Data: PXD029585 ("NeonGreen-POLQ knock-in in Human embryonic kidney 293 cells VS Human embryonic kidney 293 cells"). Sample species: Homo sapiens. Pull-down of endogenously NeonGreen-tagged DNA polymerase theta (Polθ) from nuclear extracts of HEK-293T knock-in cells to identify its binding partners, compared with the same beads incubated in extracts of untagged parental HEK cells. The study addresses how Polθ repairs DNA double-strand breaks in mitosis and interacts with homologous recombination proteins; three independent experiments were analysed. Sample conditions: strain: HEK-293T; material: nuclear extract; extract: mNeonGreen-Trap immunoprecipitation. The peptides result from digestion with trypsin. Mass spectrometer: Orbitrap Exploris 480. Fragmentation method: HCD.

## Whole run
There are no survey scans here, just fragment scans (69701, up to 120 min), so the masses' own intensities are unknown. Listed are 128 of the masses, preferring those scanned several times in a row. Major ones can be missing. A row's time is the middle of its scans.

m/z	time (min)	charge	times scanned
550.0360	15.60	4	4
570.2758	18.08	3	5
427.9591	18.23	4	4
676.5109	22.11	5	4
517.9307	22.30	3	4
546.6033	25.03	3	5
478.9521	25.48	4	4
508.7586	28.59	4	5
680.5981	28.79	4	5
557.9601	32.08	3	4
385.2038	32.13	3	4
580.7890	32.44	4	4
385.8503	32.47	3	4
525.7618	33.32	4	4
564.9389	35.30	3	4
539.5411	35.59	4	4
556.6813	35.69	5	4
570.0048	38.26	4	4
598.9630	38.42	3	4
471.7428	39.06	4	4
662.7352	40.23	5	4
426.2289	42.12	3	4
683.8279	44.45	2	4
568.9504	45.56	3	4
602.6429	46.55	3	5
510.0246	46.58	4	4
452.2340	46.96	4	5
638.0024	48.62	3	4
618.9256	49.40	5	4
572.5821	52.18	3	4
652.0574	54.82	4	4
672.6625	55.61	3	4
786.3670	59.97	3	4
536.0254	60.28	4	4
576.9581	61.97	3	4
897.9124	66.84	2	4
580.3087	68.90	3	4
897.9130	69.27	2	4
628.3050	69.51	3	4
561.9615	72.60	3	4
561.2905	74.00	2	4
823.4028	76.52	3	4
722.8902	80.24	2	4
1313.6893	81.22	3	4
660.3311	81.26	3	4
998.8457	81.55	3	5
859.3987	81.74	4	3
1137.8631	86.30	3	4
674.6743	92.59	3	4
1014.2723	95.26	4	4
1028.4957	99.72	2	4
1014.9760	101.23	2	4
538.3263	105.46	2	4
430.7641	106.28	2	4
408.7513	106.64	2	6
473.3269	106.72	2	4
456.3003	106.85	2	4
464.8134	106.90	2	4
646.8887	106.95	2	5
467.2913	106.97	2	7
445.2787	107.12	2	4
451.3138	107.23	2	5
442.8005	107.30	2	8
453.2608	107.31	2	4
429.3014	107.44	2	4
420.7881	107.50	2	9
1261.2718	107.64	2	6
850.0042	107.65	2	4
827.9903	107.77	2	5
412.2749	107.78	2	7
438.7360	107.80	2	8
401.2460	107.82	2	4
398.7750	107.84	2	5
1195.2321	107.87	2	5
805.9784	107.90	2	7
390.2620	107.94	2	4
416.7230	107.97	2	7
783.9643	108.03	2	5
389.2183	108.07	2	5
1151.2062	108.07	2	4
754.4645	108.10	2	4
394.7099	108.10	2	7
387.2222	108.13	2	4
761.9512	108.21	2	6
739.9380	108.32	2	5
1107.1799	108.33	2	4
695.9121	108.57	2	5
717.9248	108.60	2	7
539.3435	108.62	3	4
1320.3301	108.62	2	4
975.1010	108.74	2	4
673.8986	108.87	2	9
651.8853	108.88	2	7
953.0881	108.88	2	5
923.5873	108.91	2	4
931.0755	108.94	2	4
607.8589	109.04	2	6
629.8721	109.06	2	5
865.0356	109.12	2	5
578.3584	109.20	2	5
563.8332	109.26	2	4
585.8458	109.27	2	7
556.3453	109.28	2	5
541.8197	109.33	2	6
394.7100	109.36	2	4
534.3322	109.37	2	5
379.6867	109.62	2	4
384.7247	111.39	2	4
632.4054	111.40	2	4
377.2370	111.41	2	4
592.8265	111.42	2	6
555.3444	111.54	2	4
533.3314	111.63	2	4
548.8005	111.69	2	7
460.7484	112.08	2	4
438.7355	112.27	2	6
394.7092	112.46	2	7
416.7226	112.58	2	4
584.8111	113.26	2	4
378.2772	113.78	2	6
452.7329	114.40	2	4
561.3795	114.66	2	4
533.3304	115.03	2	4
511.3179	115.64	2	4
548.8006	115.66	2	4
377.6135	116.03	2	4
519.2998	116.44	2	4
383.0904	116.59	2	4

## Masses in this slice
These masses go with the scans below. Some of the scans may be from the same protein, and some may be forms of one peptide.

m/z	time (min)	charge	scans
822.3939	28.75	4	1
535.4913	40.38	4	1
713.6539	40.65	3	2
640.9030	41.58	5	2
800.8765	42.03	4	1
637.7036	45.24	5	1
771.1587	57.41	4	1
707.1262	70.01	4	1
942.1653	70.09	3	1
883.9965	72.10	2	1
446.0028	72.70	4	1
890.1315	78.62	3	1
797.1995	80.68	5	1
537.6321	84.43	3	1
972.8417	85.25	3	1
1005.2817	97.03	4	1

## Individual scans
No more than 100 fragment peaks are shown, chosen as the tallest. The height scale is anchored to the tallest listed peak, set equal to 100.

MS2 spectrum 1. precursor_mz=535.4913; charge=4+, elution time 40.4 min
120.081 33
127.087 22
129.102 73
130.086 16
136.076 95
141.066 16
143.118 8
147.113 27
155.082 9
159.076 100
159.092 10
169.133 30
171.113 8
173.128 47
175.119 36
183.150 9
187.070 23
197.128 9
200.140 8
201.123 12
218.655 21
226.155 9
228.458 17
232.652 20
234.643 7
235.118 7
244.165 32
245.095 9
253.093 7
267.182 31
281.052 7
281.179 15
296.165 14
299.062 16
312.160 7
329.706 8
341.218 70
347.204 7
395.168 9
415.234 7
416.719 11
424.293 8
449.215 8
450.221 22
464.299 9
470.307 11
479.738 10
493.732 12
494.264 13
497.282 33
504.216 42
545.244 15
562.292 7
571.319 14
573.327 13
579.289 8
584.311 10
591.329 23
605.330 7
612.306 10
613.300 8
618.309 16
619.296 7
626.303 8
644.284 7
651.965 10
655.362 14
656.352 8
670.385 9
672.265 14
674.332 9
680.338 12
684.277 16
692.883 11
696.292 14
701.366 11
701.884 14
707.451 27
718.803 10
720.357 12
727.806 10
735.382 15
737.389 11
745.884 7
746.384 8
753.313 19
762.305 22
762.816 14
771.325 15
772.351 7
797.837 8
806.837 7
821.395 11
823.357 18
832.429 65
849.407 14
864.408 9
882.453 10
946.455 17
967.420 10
Potential peptides: {"DAPVDHLGTEHCYDSSAPPK": "90%"}
Source protein: Endonuclease III-like protein 1 (NTHL1, P78549)
Peak labels: a2 159.076, Y immonium 136.076, y1-H2O 129.102, y3 341.218, y2 244.165, y1 147.113, b2 187.070, y1-NH3 130.086, y13++ 696.292, y9 967.420, y2-H2O 226.155, y8 864.408, int PVDH 449.215, y3++ 171.113
Likely also present: YNEQHVPGSPFTAR, 3+, precursor 534.93. Ions: y1 175.119, y3 347.204, y5 591.329, y7 735.382, y8 832.429

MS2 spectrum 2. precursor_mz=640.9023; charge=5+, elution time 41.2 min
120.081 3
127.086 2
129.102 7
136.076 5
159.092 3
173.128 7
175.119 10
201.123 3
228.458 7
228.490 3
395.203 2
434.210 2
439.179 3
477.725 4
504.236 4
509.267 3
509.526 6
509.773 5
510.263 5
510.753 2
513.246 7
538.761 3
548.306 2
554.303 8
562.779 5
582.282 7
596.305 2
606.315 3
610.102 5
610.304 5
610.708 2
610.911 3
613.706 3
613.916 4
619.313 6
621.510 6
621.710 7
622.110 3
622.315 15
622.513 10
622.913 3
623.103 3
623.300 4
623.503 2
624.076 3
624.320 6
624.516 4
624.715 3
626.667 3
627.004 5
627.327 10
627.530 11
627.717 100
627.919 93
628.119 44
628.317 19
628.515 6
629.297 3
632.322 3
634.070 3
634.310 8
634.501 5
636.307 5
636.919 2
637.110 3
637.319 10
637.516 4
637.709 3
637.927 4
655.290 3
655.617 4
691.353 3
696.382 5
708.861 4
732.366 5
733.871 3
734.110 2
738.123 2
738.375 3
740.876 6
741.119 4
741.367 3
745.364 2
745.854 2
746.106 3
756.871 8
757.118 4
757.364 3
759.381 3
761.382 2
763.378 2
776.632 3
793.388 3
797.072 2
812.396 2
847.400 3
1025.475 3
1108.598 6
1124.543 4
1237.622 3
Potential peptides: {"AHREMLESAVLPPEDM(ox)SQSGPSGSHPQGPR": "90%"}
Source protein: Ribosomal RNA processing protein 1 homolog B (RRP1B, Q14684)
Peak labels: y1 175.119, y5 554.303, b9++ 513.246, y12++ 582.282, b11++ 619.313, y10++ 510.263, b10++ 562.779, b10 1124.543, b8++ 477.725, b9-H2O++ 504.236, y19+++ 655.290, y6 691.353, b6 738.375, y11++ 538.761, b11 1237.622, b9 1025.475, b7++ 434.210, y7-NH3 761.382

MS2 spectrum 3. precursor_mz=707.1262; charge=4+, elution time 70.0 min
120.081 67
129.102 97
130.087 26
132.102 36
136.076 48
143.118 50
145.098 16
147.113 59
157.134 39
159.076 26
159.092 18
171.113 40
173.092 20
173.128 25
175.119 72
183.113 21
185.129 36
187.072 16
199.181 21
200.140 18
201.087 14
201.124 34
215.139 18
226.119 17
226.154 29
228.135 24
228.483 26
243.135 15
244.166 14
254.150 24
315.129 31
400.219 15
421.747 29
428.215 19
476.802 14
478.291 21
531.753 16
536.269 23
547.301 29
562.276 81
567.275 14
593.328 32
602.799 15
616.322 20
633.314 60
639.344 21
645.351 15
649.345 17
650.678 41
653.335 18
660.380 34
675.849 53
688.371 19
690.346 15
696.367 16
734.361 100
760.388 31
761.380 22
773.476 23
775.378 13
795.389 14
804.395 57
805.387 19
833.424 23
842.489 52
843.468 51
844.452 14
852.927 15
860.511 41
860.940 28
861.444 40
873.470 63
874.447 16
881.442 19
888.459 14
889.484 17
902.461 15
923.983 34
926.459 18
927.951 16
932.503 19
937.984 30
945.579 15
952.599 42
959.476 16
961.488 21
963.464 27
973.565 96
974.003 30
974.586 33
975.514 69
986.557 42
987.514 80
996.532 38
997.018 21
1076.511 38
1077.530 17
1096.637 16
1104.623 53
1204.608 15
Potential peptides: {"RYQVLLSLMLSSQTKDQVTAGAMQR with an M+1 precursor": "99%"}
Source protein: Endonuclease III-like protein 1 (NTHL1, P78549)
Peak labels: y7 734.361, b8 973.565, y5 562.276, b17-H2O++ 987.514, y1 175.119, y6 633.314, y15++ 804.395, b9 1104.623, b7-H2O 842.489, b7-NH3 843.468, Y immonium 136.076, b7 860.511, y16++ iso1 861.444, y10 1076.511, b17++ 996.532, b16-NH3++ 923.983, b5 660.380, y18-H2O++ 974.003, b7-H2O++ 421.747, b4 547.301, y16++ 860.940, b6 773.476, y8 833.424, b8-H2O++ 478.291, y9 961.488, b16++ 932.503, y17++ 926.459, y12++ 653.335, y11 1204.608, y11++ 602.799, int QVTA 400.219, y15-H2O++ 795.389

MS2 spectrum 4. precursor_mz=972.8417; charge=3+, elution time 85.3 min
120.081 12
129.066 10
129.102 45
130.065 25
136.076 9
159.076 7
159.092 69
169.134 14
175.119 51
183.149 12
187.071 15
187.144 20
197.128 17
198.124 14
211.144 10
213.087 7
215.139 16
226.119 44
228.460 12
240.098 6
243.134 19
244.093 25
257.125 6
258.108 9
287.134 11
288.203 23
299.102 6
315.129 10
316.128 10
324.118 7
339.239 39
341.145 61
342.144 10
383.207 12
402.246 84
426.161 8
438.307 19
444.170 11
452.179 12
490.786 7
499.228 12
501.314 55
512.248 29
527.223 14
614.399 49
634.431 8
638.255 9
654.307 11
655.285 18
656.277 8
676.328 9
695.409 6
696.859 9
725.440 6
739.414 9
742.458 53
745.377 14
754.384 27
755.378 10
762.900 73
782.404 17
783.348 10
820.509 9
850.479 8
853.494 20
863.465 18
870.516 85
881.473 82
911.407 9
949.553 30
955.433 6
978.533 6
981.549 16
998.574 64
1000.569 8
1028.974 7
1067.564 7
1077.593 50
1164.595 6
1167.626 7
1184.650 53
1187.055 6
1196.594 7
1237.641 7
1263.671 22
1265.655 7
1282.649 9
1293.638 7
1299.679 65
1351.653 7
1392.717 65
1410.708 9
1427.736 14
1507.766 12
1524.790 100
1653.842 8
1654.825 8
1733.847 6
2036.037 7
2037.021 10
Potential peptides: {"GEGAEPLKVPVWEPQDWQQQLVNIR": "99%"}
Source protein: Endonuclease III-like protein 1 (NTHL1, P78549)
Peak labels: y12 1524.790, y7 870.516, y3 402.246, b9 881.473, y12++ 762.900, W immonium 159.092, b13 1392.717, y10 1299.679, y8 998.574, int PQD 341.145, y4 501.314, y9 1184.650, y6 742.458, y1 175.119, b11 1077.593, y5 614.399, int PQ 226.119, int PLK 339.239, int PVWE 512.248, y12-NH3++ 754.384, b3 244.093, y2 288.203, b12 1263.671, y7-NH3 853.494, int PLKV 438.307, b9-H2O 863.465, int PQDWQ 655.285, int VP 197.128, b8 782.404, y8-NH3 981.549, b2 187.071, int PQDW 527.223, y11 1427.736, int VP-CO 169.134, int PQ-CO 198.124, y12-NH3 1507.766, int PL-CO 183.149, int PVW 383.207, a4 287.134, b7 654.307, b5 444.170, int PL 211.144, b4 315.129, int GA 129.066, int WE 316.128, b13++ 696.859, y11-NH3 1410.708, y10-NH3 1282.649, int EGA 258.108, int PLKVPV 634.431, y13 1653.842, b5-H2O 426.161, y9-NH3 1167.626, y16 2036.037, a2 159.076, int QQ 257.125, int EGA-H2O 240.098, b10 978.533

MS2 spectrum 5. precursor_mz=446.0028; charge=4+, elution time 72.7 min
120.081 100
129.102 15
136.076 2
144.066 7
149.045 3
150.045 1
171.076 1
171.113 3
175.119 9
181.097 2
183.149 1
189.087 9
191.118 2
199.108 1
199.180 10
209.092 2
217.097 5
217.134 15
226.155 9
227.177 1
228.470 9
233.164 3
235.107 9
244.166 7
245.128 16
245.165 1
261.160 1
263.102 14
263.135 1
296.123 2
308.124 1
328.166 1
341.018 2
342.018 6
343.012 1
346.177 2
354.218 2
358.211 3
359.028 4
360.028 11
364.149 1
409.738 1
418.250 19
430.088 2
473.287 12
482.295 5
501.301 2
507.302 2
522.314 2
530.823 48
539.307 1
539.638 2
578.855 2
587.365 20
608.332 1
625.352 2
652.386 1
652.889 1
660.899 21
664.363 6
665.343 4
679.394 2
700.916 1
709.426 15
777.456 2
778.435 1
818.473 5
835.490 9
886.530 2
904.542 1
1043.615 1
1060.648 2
Potential peptides: {"FDTPFLPKPLFFRR": "99%"}
Source protein: Ribosomal RNA processing protein 1 homolog B (RRP1B, Q14684)
Peak labels: F immonium 120.081, y8++ 530.823, y10++ 660.899, y9++ 587.365, y6++ 418.250, int PF 245.128, y11++ 709.426, int PF-CO 217.134, b2 263.102, y11+++ 473.287, y6 835.490, a2 235.107, int PK 226.155, y1 175.119, y6-NH3 818.473, y7++ 482.295, int TP-CO 171.113, int PFL 358.211, int FL-CO 233.164, int TPF 346.177, y8+++ 354.218, y8 1060.648, y8-NH3++ 522.314, y4 625.352, y9-NH3++ 578.855, int TP-H2O 181.097, int TP 199.108, y10-NH3++ iso1 652.889, b3 364.149, y6-NH3++ 409.738, y10-NH3++ 652.386, y11-NH3++ 700.916, y8-NH3 1043.615, int FL 261.160, y4-NH3 608.332, int TPF-H2O 328.166

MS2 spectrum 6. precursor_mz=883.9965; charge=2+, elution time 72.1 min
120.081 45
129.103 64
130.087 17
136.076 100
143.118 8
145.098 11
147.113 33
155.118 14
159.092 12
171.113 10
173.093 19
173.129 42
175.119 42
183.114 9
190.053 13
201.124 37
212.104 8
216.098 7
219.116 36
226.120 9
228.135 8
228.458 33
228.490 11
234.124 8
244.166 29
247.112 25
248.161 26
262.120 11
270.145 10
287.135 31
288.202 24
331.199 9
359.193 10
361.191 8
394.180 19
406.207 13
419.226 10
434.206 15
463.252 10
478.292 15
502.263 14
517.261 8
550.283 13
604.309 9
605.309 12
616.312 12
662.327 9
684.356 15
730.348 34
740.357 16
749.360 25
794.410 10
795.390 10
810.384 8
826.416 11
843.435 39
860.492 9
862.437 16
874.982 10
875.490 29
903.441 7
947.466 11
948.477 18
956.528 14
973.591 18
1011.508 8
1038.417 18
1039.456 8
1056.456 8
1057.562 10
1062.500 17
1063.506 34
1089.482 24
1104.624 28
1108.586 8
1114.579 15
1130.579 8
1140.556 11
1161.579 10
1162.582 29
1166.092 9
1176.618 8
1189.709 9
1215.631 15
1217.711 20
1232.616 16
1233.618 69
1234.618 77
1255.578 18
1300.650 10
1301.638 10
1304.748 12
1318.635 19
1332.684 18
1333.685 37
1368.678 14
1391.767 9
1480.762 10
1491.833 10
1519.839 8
Potential peptides: {"RYQVLLSLMLSSQTK": "99%"}
Source protein: Endonuclease III-like protein 1 (NTHL1, P78549)
Peak labels: Y immonium 136.076, y1-H2O 129.103, y1 147.113, precursor-NH3++ 875.490, b9 1104.624, y2 248.161, b10 1217.711, b8 973.591, y1-NH3 130.087, b8-H2O++ 478.292, y5 550.283, b11 1304.748, y4 463.252, y3-NH3 359.193, a13 1491.833, y7 794.410, precursor-H2O++ 874.982, a10 1189.709, b12 1391.767, b7 860.492, b13 1519.839
Likely also present: TVSLLDENNVSSYLSK, 2+, precursor 884.95. Ions: b2 201.124, y6 684.356, y9 1011.508, y10 1140.556, y11 1255.578

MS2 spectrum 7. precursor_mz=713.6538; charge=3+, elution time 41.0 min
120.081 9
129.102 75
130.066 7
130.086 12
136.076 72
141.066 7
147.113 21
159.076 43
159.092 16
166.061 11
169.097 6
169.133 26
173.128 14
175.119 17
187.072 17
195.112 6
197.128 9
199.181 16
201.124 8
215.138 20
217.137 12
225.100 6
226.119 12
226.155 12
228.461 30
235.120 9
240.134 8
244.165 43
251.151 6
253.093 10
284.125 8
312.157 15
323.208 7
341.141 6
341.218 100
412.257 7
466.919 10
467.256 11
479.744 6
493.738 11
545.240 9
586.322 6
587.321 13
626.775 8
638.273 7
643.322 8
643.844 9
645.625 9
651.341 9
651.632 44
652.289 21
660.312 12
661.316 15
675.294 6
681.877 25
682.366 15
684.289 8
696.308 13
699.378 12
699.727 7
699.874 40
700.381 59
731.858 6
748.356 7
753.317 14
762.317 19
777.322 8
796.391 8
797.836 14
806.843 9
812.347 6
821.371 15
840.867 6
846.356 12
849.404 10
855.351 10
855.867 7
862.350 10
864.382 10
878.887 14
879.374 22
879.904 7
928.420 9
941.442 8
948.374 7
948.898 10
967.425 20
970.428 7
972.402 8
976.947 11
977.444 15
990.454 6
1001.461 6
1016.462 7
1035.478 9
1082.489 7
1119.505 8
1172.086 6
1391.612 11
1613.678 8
The same neutral mass as scan 1, in a different charge state. Recurring here: scan 1's b2, y1, y2, y3, y9 and y13++.
Potential peptides: {"DAPVDHLGTEHCYDSSAPPK": "99%"}
Source protein: Endonuclease III-like protein 1 (NTHL1, P78549)
Peak labels: y3 341.218, y1-H2O 129.102, Y immonium 136.076, y18+++ 651.632, a2 159.076, y2 244.165, y1 147.113, y9 967.425, b2 187.072, int PVD 312.157, y18++ iso1 977.444, y15++ 821.371, y16++ 878.887, y13++ 696.308, y2-H2O 226.155, y1-NH3 130.086, y18++ 976.947, b16-H2O++ 855.351, y17++ 928.420, b10 1035.478, b14++ 777.322, b3 284.125, y3-H2O 323.208, y4 412.257, b7 748.356, b12++ 638.273, y6 586.322

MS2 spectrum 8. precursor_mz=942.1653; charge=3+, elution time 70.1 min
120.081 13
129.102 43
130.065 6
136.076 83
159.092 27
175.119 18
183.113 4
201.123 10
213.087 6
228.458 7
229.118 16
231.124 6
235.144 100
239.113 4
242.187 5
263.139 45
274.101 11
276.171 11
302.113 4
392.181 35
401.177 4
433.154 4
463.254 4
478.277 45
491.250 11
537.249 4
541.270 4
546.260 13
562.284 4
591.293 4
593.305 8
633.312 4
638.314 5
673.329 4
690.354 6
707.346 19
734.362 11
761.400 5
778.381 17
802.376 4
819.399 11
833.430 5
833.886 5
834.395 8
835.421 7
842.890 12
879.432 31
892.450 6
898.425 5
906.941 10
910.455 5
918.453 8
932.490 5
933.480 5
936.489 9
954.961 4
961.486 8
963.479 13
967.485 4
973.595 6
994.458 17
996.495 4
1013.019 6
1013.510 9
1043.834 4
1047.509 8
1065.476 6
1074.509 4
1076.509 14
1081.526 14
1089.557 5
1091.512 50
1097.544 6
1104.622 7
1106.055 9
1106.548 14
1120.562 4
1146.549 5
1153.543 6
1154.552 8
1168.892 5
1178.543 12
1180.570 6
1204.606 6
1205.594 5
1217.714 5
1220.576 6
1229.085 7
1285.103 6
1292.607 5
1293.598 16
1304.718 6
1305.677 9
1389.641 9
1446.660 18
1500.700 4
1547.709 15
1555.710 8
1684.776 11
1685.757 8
Compared with scan 6, this peptide measures about 1057.50 Da heavier. Shared peaks include scan 6's b8, b9 and b10. Shifted by that mass: that scan's y1 to 1204.606 (y11 here), y2 to 1305.677 (y12 here).
Potential peptides: {"RYQVLLSLMLSSQTKDQVTAGAMQR": "99%"}
Source protein: Endonuclease III-like protein 1 (NTHL1, P78549)
Peak labels: Y immonium 136.076, y1 175.119, y10 1076.509, y7 734.362, precursor-NH3+++ 936.489, y12 1305.677, y9 961.486, b9 1104.622, b8 973.595, y11 1204.606, b11 1304.718, b16++ 932.490, y8 833.430, b10 1217.714, y5 562.284, y6 633.312
Likely also present: YVEVFKSNNVEMDWVLKHTGPNSPDTANDGFVR, 4+, precursor 942.21. Ions: b2 263.139, b3 392.181, y4 478.277, b4 491.250, y5 593.305, b5 638.314, y6 707.346, y7 778.381, y8 879.432, b8 967.485, y9 994.458, b9 1081.526, y10 1091.512, y11 1178.543, y13 1389.641, y14 1446.660, y15 1547.709, b13 1555.710, y16 1684.776

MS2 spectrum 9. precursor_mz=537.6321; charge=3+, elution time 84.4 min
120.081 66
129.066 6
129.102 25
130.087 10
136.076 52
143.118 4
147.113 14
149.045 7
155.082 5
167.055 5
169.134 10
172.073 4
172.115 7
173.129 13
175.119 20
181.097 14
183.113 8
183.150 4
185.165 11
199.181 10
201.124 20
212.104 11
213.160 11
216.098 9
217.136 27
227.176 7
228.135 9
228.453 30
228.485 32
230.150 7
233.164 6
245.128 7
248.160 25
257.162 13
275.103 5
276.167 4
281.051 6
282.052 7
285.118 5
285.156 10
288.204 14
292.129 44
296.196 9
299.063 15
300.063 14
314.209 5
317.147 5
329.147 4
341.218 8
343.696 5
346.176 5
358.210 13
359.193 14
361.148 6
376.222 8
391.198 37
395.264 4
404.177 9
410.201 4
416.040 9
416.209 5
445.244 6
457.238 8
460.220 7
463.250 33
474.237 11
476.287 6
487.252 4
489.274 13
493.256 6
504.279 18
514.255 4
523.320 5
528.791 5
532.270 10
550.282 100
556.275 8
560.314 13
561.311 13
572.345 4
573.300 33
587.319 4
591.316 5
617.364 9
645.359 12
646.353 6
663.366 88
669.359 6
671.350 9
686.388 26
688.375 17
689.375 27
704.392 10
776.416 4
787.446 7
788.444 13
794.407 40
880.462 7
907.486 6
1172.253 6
Relative to scan 6, this peptide measures about 156.10 Da lighter. Shared peaks include that scan's y1, y2, y4, y5 and y7. Moved by the same mass: scan 6's b7 to 704.392 (b6 here).
Potential peptides: {"YQVLLSLMLSSQTK": "99%"}
Source protein: Endonuclease III-like protein 1 (NTHL1, P78549)
Peak labels: y5 550.282, y6 663.366, Y immonium 136.076, b2 292.129, y7 794.407, b3 391.198, y4 463.250, b6-H2O 686.388, y1-H2O 129.102, y2 248.160, int LS 201.124, b4 504.279, y1 147.113, y3-NH3 359.193, int LS-CO 173.129, y3-H2O 358.210, y6-H2O 645.359, int VL 213.160, int VL-CO 185.165, y1-NH3 130.087, int LL-CO 199.181, b6 704.392, y5-H2O 532.270, int SSQT 404.177, b5 617.364, int LLS-H2O 296.196, int SQ 216.098, int QV 228.135, int QVL 341.218, int LS-H2O 183.113, y3 376.222, int LL 227.176, y2-H2O 230.150, a4 476.287, y4-H2O 445.244, y8 907.486, int SQT 317.147, b2-NH3 275.103, int LLS 314.209, b4-NH3 487.252

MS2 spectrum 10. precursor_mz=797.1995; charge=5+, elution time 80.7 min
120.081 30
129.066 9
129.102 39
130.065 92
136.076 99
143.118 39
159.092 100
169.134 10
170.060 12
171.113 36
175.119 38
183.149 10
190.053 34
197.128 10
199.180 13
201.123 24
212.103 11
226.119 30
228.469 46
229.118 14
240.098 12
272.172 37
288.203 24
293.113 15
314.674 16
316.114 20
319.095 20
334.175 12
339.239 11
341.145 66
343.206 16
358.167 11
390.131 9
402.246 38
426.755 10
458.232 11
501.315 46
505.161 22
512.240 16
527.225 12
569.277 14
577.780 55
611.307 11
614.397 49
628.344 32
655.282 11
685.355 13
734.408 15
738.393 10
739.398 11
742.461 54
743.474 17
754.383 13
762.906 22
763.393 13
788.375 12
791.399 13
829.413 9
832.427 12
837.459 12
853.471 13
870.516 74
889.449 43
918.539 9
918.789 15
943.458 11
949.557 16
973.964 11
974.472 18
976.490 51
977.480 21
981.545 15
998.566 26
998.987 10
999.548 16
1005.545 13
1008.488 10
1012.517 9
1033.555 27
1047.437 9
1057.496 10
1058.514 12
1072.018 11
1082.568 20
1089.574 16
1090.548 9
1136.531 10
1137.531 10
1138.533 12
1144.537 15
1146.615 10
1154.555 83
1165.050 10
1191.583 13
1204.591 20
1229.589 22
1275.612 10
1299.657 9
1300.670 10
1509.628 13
Compared with scan 4, the neutral mass is about 1065.46 Da heavier. Recurring here: that scan's y3, y4, y5, y6, y7, y8, y10 and y12++. Shifted by that mass, divided by the ion's charge: scan 4's b5 to 1509.628 (b15 here), b13++ to 1229.589 (b23++ here).
Potential peptides: {"VAYEGSDSEKGEGAEPLKVPVWEPQDWQQQLVNIR": "99%"}
Source protein: Endonuclease III-like protein 1 (NTHL1, P78549)
Peak labels: W immonium 159.092, Y immonium 136.076, y7 870.516, int PQD 341.145, y6 742.461, y5 614.397, y4 501.315, a2 143.118, y3 402.246, y1 175.119, b2 171.113, y8 998.566, y2 288.203, b23++ 1229.589, y12++ 762.906, b19++ iso1 974.472, y8-NH3 981.545, y12-NH3++ 754.383, b15 1509.628, int PQDW 527.225, b3 334.175, int PLK 339.239, b19++ 973.964, b21++ 1072.018, b13++ 655.282, y10 iso1 1300.670, b22++ 1165.050, y10 1299.657

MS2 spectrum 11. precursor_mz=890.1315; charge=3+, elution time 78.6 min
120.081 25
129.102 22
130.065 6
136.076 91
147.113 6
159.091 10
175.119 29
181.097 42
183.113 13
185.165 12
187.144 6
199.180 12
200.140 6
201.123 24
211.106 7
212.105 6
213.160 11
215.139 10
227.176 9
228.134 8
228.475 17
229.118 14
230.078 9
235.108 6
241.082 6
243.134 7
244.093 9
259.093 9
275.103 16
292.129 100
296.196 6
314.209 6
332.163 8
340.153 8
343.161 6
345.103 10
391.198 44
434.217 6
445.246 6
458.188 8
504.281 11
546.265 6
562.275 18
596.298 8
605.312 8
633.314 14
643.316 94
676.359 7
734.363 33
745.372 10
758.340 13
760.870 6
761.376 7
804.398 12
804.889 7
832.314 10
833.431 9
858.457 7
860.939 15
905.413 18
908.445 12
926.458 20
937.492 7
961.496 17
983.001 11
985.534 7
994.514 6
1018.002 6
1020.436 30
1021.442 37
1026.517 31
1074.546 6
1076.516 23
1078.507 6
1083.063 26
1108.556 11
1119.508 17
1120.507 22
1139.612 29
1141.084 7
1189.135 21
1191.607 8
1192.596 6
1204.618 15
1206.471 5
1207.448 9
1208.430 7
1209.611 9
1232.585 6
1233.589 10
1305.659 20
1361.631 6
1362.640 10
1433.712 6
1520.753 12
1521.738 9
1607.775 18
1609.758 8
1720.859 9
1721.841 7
Against scan 8, this peptide measures about 156.10 Da lighter. The peaks in common include scan 8's y5, y6, y7, y8, y9, y10, y11 and y12.
Potential peptides: {"YQVLLSLMLSSQTKDQVTAGAMQR": "99%"}
Source protein: Endonuclease III-like protein 1 (NTHL1, P78549)
Peak labels: b2 292.129, Y immonium 136.076, b3 391.198, y7 734.363, y19++ 1026.517, y1 175.119, y21++ 1139.612, y20++ 1083.063, int LS 201.123, y10 1076.516, y22++ 1189.135, y12 1305.659, y17++ 926.458, y15 1607.775, y5 562.275, y9 961.496, b2-NH3 275.103, y11 1204.618, y16++ 860.939, y6 633.314, int LS-H2O 183.113, int LL-CO 199.180, y15++ 804.398, int VL-CO 185.165, y14 1520.753, b4 504.281, int VL 213.160, y18++ 983.001, int DQ 244.093, y16 1720.859, y8 833.431, int LL 227.176, int SLM 332.163, int QV 228.134, y14++ iso1 761.376, int LLS-H2O 296.196, y13 1433.712, int DQV 343.161, y20-NH3++ 1074.546, y19-NH3++ 1018.002, int QV-CO 200.140, int LSLM 445.246, y3 434.217, y14++ 760.870, int LLS 314.209
Likely also present: EVEETDEMDQVELVDFDPNQER, 3+, precursor 889.39. Ions: b2 229.118, y4 546.265, y5 643.316, y6 758.340, y7 905.413, y8 1020.436, y9 1119.508, y10 1232.585, y11 1361.631

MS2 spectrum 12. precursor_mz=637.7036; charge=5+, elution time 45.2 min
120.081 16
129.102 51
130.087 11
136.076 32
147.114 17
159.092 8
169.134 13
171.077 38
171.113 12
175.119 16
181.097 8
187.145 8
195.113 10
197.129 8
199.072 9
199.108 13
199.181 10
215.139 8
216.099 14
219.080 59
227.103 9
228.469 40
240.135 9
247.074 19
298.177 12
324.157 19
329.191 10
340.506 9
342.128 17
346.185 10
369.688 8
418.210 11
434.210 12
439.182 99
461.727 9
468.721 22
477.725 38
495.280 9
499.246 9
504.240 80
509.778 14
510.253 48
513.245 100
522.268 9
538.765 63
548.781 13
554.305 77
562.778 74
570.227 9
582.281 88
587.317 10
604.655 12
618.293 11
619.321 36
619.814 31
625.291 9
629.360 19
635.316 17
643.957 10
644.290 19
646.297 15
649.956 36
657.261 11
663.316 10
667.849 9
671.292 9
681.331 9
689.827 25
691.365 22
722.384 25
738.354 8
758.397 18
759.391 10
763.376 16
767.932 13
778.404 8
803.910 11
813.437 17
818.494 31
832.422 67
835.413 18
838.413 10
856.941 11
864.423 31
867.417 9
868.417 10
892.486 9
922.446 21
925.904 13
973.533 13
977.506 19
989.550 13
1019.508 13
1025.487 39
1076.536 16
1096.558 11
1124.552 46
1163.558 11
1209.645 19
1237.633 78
Against scan 2, this peptide measures about 15.99 Da lighter. Recurring here: scan 2's b11, b11++, y1, y5, y6, y10++, y11++ and y12++. Moved by the same mass, divided by the ion's charge: that scan's y19+++ to 649.956.
Potential peptides: {"AHREMLESAVLPPEDMSQSGPSGSHPQGPR": "99%"}
Source protein: Ribosomal RNA processing protein 1 homolog B (RRP1B, Q14684)
Peak labels: b9++ 513.245, int PPED 439.182, y12++ 582.281, b9-H2O++ 504.240, b11 1237.633, y5 554.305, b10++ 562.778, y11++ 538.765, int MS 219.080, y10++ 510.253, b10 1124.552, b9 1025.487, b8++ 477.725, b11++ 619.321, y19+++ 649.956, y14++ 689.827, b8-H2O++ 468.721, y6 691.365, y9 922.446, a11 1209.645, int DM 247.074, int PPE 324.157, y8 835.413, int PED 342.128, y11 1076.536, y1 175.119, int SQ 216.099, y18++ 925.904, int PE-CO 199.108, y10 1019.508, int AV 171.113, b7++ 434.210, y12 1163.558, y8++ 418.210, a10 1096.558, y3 329.191, y6++ 346.185, int PP 195.113, b7 iso1 868.417, b15++ 838.413, y10+++ 340.506, b7 867.417, b5 625.291, y9++ 461.727, b12++ 667.849, int PE 227.103, y7 778.404, b6++ 369.688

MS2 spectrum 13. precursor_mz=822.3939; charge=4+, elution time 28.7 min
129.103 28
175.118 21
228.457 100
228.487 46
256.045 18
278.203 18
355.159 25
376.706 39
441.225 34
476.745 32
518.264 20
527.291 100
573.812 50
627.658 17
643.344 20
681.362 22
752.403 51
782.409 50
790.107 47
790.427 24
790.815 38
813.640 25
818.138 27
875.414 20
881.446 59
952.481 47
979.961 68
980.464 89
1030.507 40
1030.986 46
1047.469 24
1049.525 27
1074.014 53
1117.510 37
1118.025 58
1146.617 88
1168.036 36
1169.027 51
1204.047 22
Potential peptides: {"ARVAEPGAEATSSTGEESGSEHPPAVPMHNKR": "90%"}
Source protein: Ribosomal RNA processing protein 1 homolog B (RRP1B, Q14684)
Peak labels: b5 527.291, y18++ iso1 980.464, y10 1146.617, y18++ 979.961, b9 881.446, y20++ 1074.014, b8 752.403, y10++ 573.812, y6 782.409, b10 952.481, b8++ 376.706, y21++ 1117.510, b24++ 1168.036, b9++ 441.225, b10++ 476.745, precursor-NH3++++ 818.138, int AEPG 355.159, b7 681.362, y1 175.118, b11-H2O++ 518.264

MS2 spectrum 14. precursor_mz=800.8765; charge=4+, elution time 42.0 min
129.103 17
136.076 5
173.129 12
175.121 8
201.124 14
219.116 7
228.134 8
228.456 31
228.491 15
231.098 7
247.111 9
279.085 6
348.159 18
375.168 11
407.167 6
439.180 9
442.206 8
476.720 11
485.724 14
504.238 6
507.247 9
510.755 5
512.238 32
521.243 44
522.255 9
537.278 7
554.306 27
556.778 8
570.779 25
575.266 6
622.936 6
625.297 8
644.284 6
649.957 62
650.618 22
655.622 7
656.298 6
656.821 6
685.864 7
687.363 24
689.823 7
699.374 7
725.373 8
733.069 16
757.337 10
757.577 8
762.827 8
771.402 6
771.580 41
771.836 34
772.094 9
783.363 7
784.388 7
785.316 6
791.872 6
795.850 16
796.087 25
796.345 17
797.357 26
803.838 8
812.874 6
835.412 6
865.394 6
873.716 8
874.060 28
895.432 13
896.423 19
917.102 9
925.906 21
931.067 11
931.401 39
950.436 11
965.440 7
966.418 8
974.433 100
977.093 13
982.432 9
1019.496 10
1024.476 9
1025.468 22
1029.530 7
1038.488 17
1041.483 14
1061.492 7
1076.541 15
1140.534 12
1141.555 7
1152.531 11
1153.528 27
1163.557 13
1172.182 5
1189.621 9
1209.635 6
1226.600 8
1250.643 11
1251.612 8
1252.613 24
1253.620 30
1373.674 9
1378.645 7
Against scan 12, the neutral mass is about 16.00 Da heavier. Recurring here: that scan's y5, y8, y10, y11, y12, y14++, y18++ and y19+++. Moved by the same mass, divided by the ion's charge: scan 12's b7++ to 442.206, b8++ to 485.724, b9 to 1041.483, b9++ to 521.243, b10 to 1140.534.
Potential peptides: {"AHREM(ox)LESAVLPPEDMSQSGPSGSHPQGPR": "99%"}
Source protein: Ribosomal RNA processing protein 1 homolog B (RRP1B, Q14684)
Peak labels: y19++ 974.433, y19+++ 649.957, b9++ 521.243, b9-H2O++ 512.238, b11 1253.620, y5 554.306, b10++ 570.779, y18++ 925.906, y11 1076.541, b8++ 485.724, b9 1041.483, b28+++ 977.093, y12 1163.557, b10 1140.534, b8-H2O++ 476.720, y10 1019.496, int PPED 439.180, b7++ 442.206, y1 175.121, y19-H2O++ 965.440, y14++ 689.823, y5-NH3 537.278, y14 1378.645, y8 835.412, y16++ 812.874, b7-H2O 865.394

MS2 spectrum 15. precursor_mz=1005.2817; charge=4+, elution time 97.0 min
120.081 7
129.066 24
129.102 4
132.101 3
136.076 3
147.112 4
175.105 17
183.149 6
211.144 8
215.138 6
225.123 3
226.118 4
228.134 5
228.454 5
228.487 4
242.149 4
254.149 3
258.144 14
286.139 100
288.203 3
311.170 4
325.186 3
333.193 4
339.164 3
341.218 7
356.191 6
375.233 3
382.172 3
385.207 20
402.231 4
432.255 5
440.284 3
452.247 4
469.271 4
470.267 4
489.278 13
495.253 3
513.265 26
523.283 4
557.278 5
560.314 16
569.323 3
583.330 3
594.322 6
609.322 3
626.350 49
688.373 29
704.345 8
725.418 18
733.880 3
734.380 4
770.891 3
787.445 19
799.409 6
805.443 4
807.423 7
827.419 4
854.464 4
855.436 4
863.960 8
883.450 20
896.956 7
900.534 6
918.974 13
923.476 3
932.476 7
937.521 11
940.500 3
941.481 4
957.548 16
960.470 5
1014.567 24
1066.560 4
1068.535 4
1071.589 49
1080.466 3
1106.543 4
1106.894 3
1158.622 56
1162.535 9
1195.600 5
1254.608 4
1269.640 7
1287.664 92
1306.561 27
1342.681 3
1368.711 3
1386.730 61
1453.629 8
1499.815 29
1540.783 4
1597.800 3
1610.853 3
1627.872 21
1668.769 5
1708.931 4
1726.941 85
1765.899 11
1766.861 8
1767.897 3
Potential peptides: {"ELGLQAIDNQREVFLLAASIAPAGPTFEEPGTVHIWK": "90%"}
Source protein: ADP-ribosylation factor-like protein 10 (ARL10, Q8N8L6)
Peak labels: b15 1726.941, y16++ 883.450, b7 725.418, int GTV 258.144, y17++ 918.974, y8 937.521, y16 1765.899, b15++ 863.960, F immonium 120.081, b14++ 807.423, y14++ 799.409, b6-H2O 594.322, a2 215.138, y9+++ 356.191, y10 1195.600, y2 333.193, b15-NH3++ 855.436, y13 1540.783, int PAG 226.118, b15-H2O 1708.931, b13++ iso1 734.380, y9 1066.560, y8++ 469.271, y1 147.112, y1-H2O 129.102, b5-H2O 523.283, b2-H2O 225.123, y11 1342.681, y4 583.330, y14 1597.800, b13++ 733.880, y13++ 770.891

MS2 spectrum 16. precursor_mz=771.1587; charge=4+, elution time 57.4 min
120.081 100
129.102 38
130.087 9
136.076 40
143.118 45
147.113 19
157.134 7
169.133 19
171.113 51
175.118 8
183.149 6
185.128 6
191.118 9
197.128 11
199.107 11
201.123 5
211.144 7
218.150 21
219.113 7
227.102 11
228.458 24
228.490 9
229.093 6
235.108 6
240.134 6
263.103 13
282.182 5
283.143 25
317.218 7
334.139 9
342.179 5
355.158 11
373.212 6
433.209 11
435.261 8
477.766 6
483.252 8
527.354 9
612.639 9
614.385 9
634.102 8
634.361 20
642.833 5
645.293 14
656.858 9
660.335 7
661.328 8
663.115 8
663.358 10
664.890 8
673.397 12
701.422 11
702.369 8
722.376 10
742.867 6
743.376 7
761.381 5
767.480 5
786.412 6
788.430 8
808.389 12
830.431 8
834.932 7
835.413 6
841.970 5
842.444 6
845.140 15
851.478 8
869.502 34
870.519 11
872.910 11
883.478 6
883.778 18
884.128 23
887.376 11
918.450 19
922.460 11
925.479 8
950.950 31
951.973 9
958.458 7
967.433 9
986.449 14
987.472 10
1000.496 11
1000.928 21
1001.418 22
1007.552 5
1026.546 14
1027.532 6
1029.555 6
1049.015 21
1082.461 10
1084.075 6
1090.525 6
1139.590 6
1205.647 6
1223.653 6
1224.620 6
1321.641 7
Potential peptides: {"VAFDPEQKPLHGVLKTPTSS(ph)PASSPLVAK": "60%", "VAFDPEQKPLHGVLKTPTS(ph)SPASSPLVAK": "15%", "VAFDPEQKPLHGVLKTPT(ph)SSPASSPLVAK": "5%"}
Too few site-determining ions to place the modification firmly.
Source protein: Ribosomal RNA processing protein 1 homolog B (RRP1B, Q14684)
Peak labels, assuming the first: F immonium 120.081, b2 171.113, a2 143.118, y1-H2O 129.102, y9 869.502, y2 218.150, y1 147.113, y20-H2O++ 1026.546, b26+++ 922.460, int PEQ 355.158, b4 433.209, y7 701.422, y5 527.354, int AFD 334.139, y6 614.385, y1-NH3 130.087, y9++ 435.261, int PEQK 483.252, y13++ 661.328, b12++ 660.335, y3 317.218, y13 1321.641, y13-H3PO4 1223.653, y21++ 1084.075, y2-NH3 201.123

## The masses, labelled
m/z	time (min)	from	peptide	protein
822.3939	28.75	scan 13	ARVAEPGAEATSSTGEESGSEHPPAVPMHNKR	RRP1B
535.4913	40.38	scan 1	DAPVDHLGTEHCYDSSAPPK	NTHL1
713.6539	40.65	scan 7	DAPVDHLGTEHCYDSSAPPK	NTHL1
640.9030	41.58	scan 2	AHREMLESAVLPPEDM(ox)SQSGPSGSHPQGPR	RRP1B
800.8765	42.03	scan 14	AHREM(ox)LESAVLPPEDMSQSGPSGSHPQGPR	RRP1B
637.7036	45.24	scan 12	AHREMLESAVLPPEDMSQSGPSGSHPQGPR	RRP1B
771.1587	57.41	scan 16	VAFDPEQKPLHGVLKTPTSS(ph)PASSPLVAK (site uncertain)	RRP1B
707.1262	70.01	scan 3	RYQVLLSLMLSSQTKDQVTAGAMQR with an M+1 precursor	NTHL1
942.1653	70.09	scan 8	RYQVLLSLMLSSQTKDQVTAGAMQR	NTHL1
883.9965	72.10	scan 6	RYQVLLSLMLSSQTK	NTHL1
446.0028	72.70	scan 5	FDTPFLPKPLFFRR	RRP1B
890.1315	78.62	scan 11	YQVLLSLMLSSQTKDQVTAGAMQR	NTHL1
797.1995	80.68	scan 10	VAYEGSDSEKGEGAEPLKVPVWEPQDWQQQLVNIR	NTHL1
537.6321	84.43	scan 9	YQVLLSLMLSSQTK	NTHL1
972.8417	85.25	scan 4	GEGAEPLKVPVWEPQDWQQQLVNIR	NTHL1
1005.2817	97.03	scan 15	ELGLQAIDNQREVFLLAASIAPAGPTFEEPGTVHIWK	ARL10

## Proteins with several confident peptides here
- Scans 1, 3, 4, 6, 7, 8, 9, 10 and 11: 7 peptides of Endonuclease III-like protein 1 (NTHL1, P78549). These scans cover residues 58-92, 99-118 and 121-145 of its 304 residues.
- Scans 2, 5, 12, 13, 14 and 16: 4 peptides of Ribosomal RNA processing protein 1 homolog B (RRP1B, Q14684). These scans cover residues 441-472, 482-511, 645-658 and 713-741 of its 758 residues.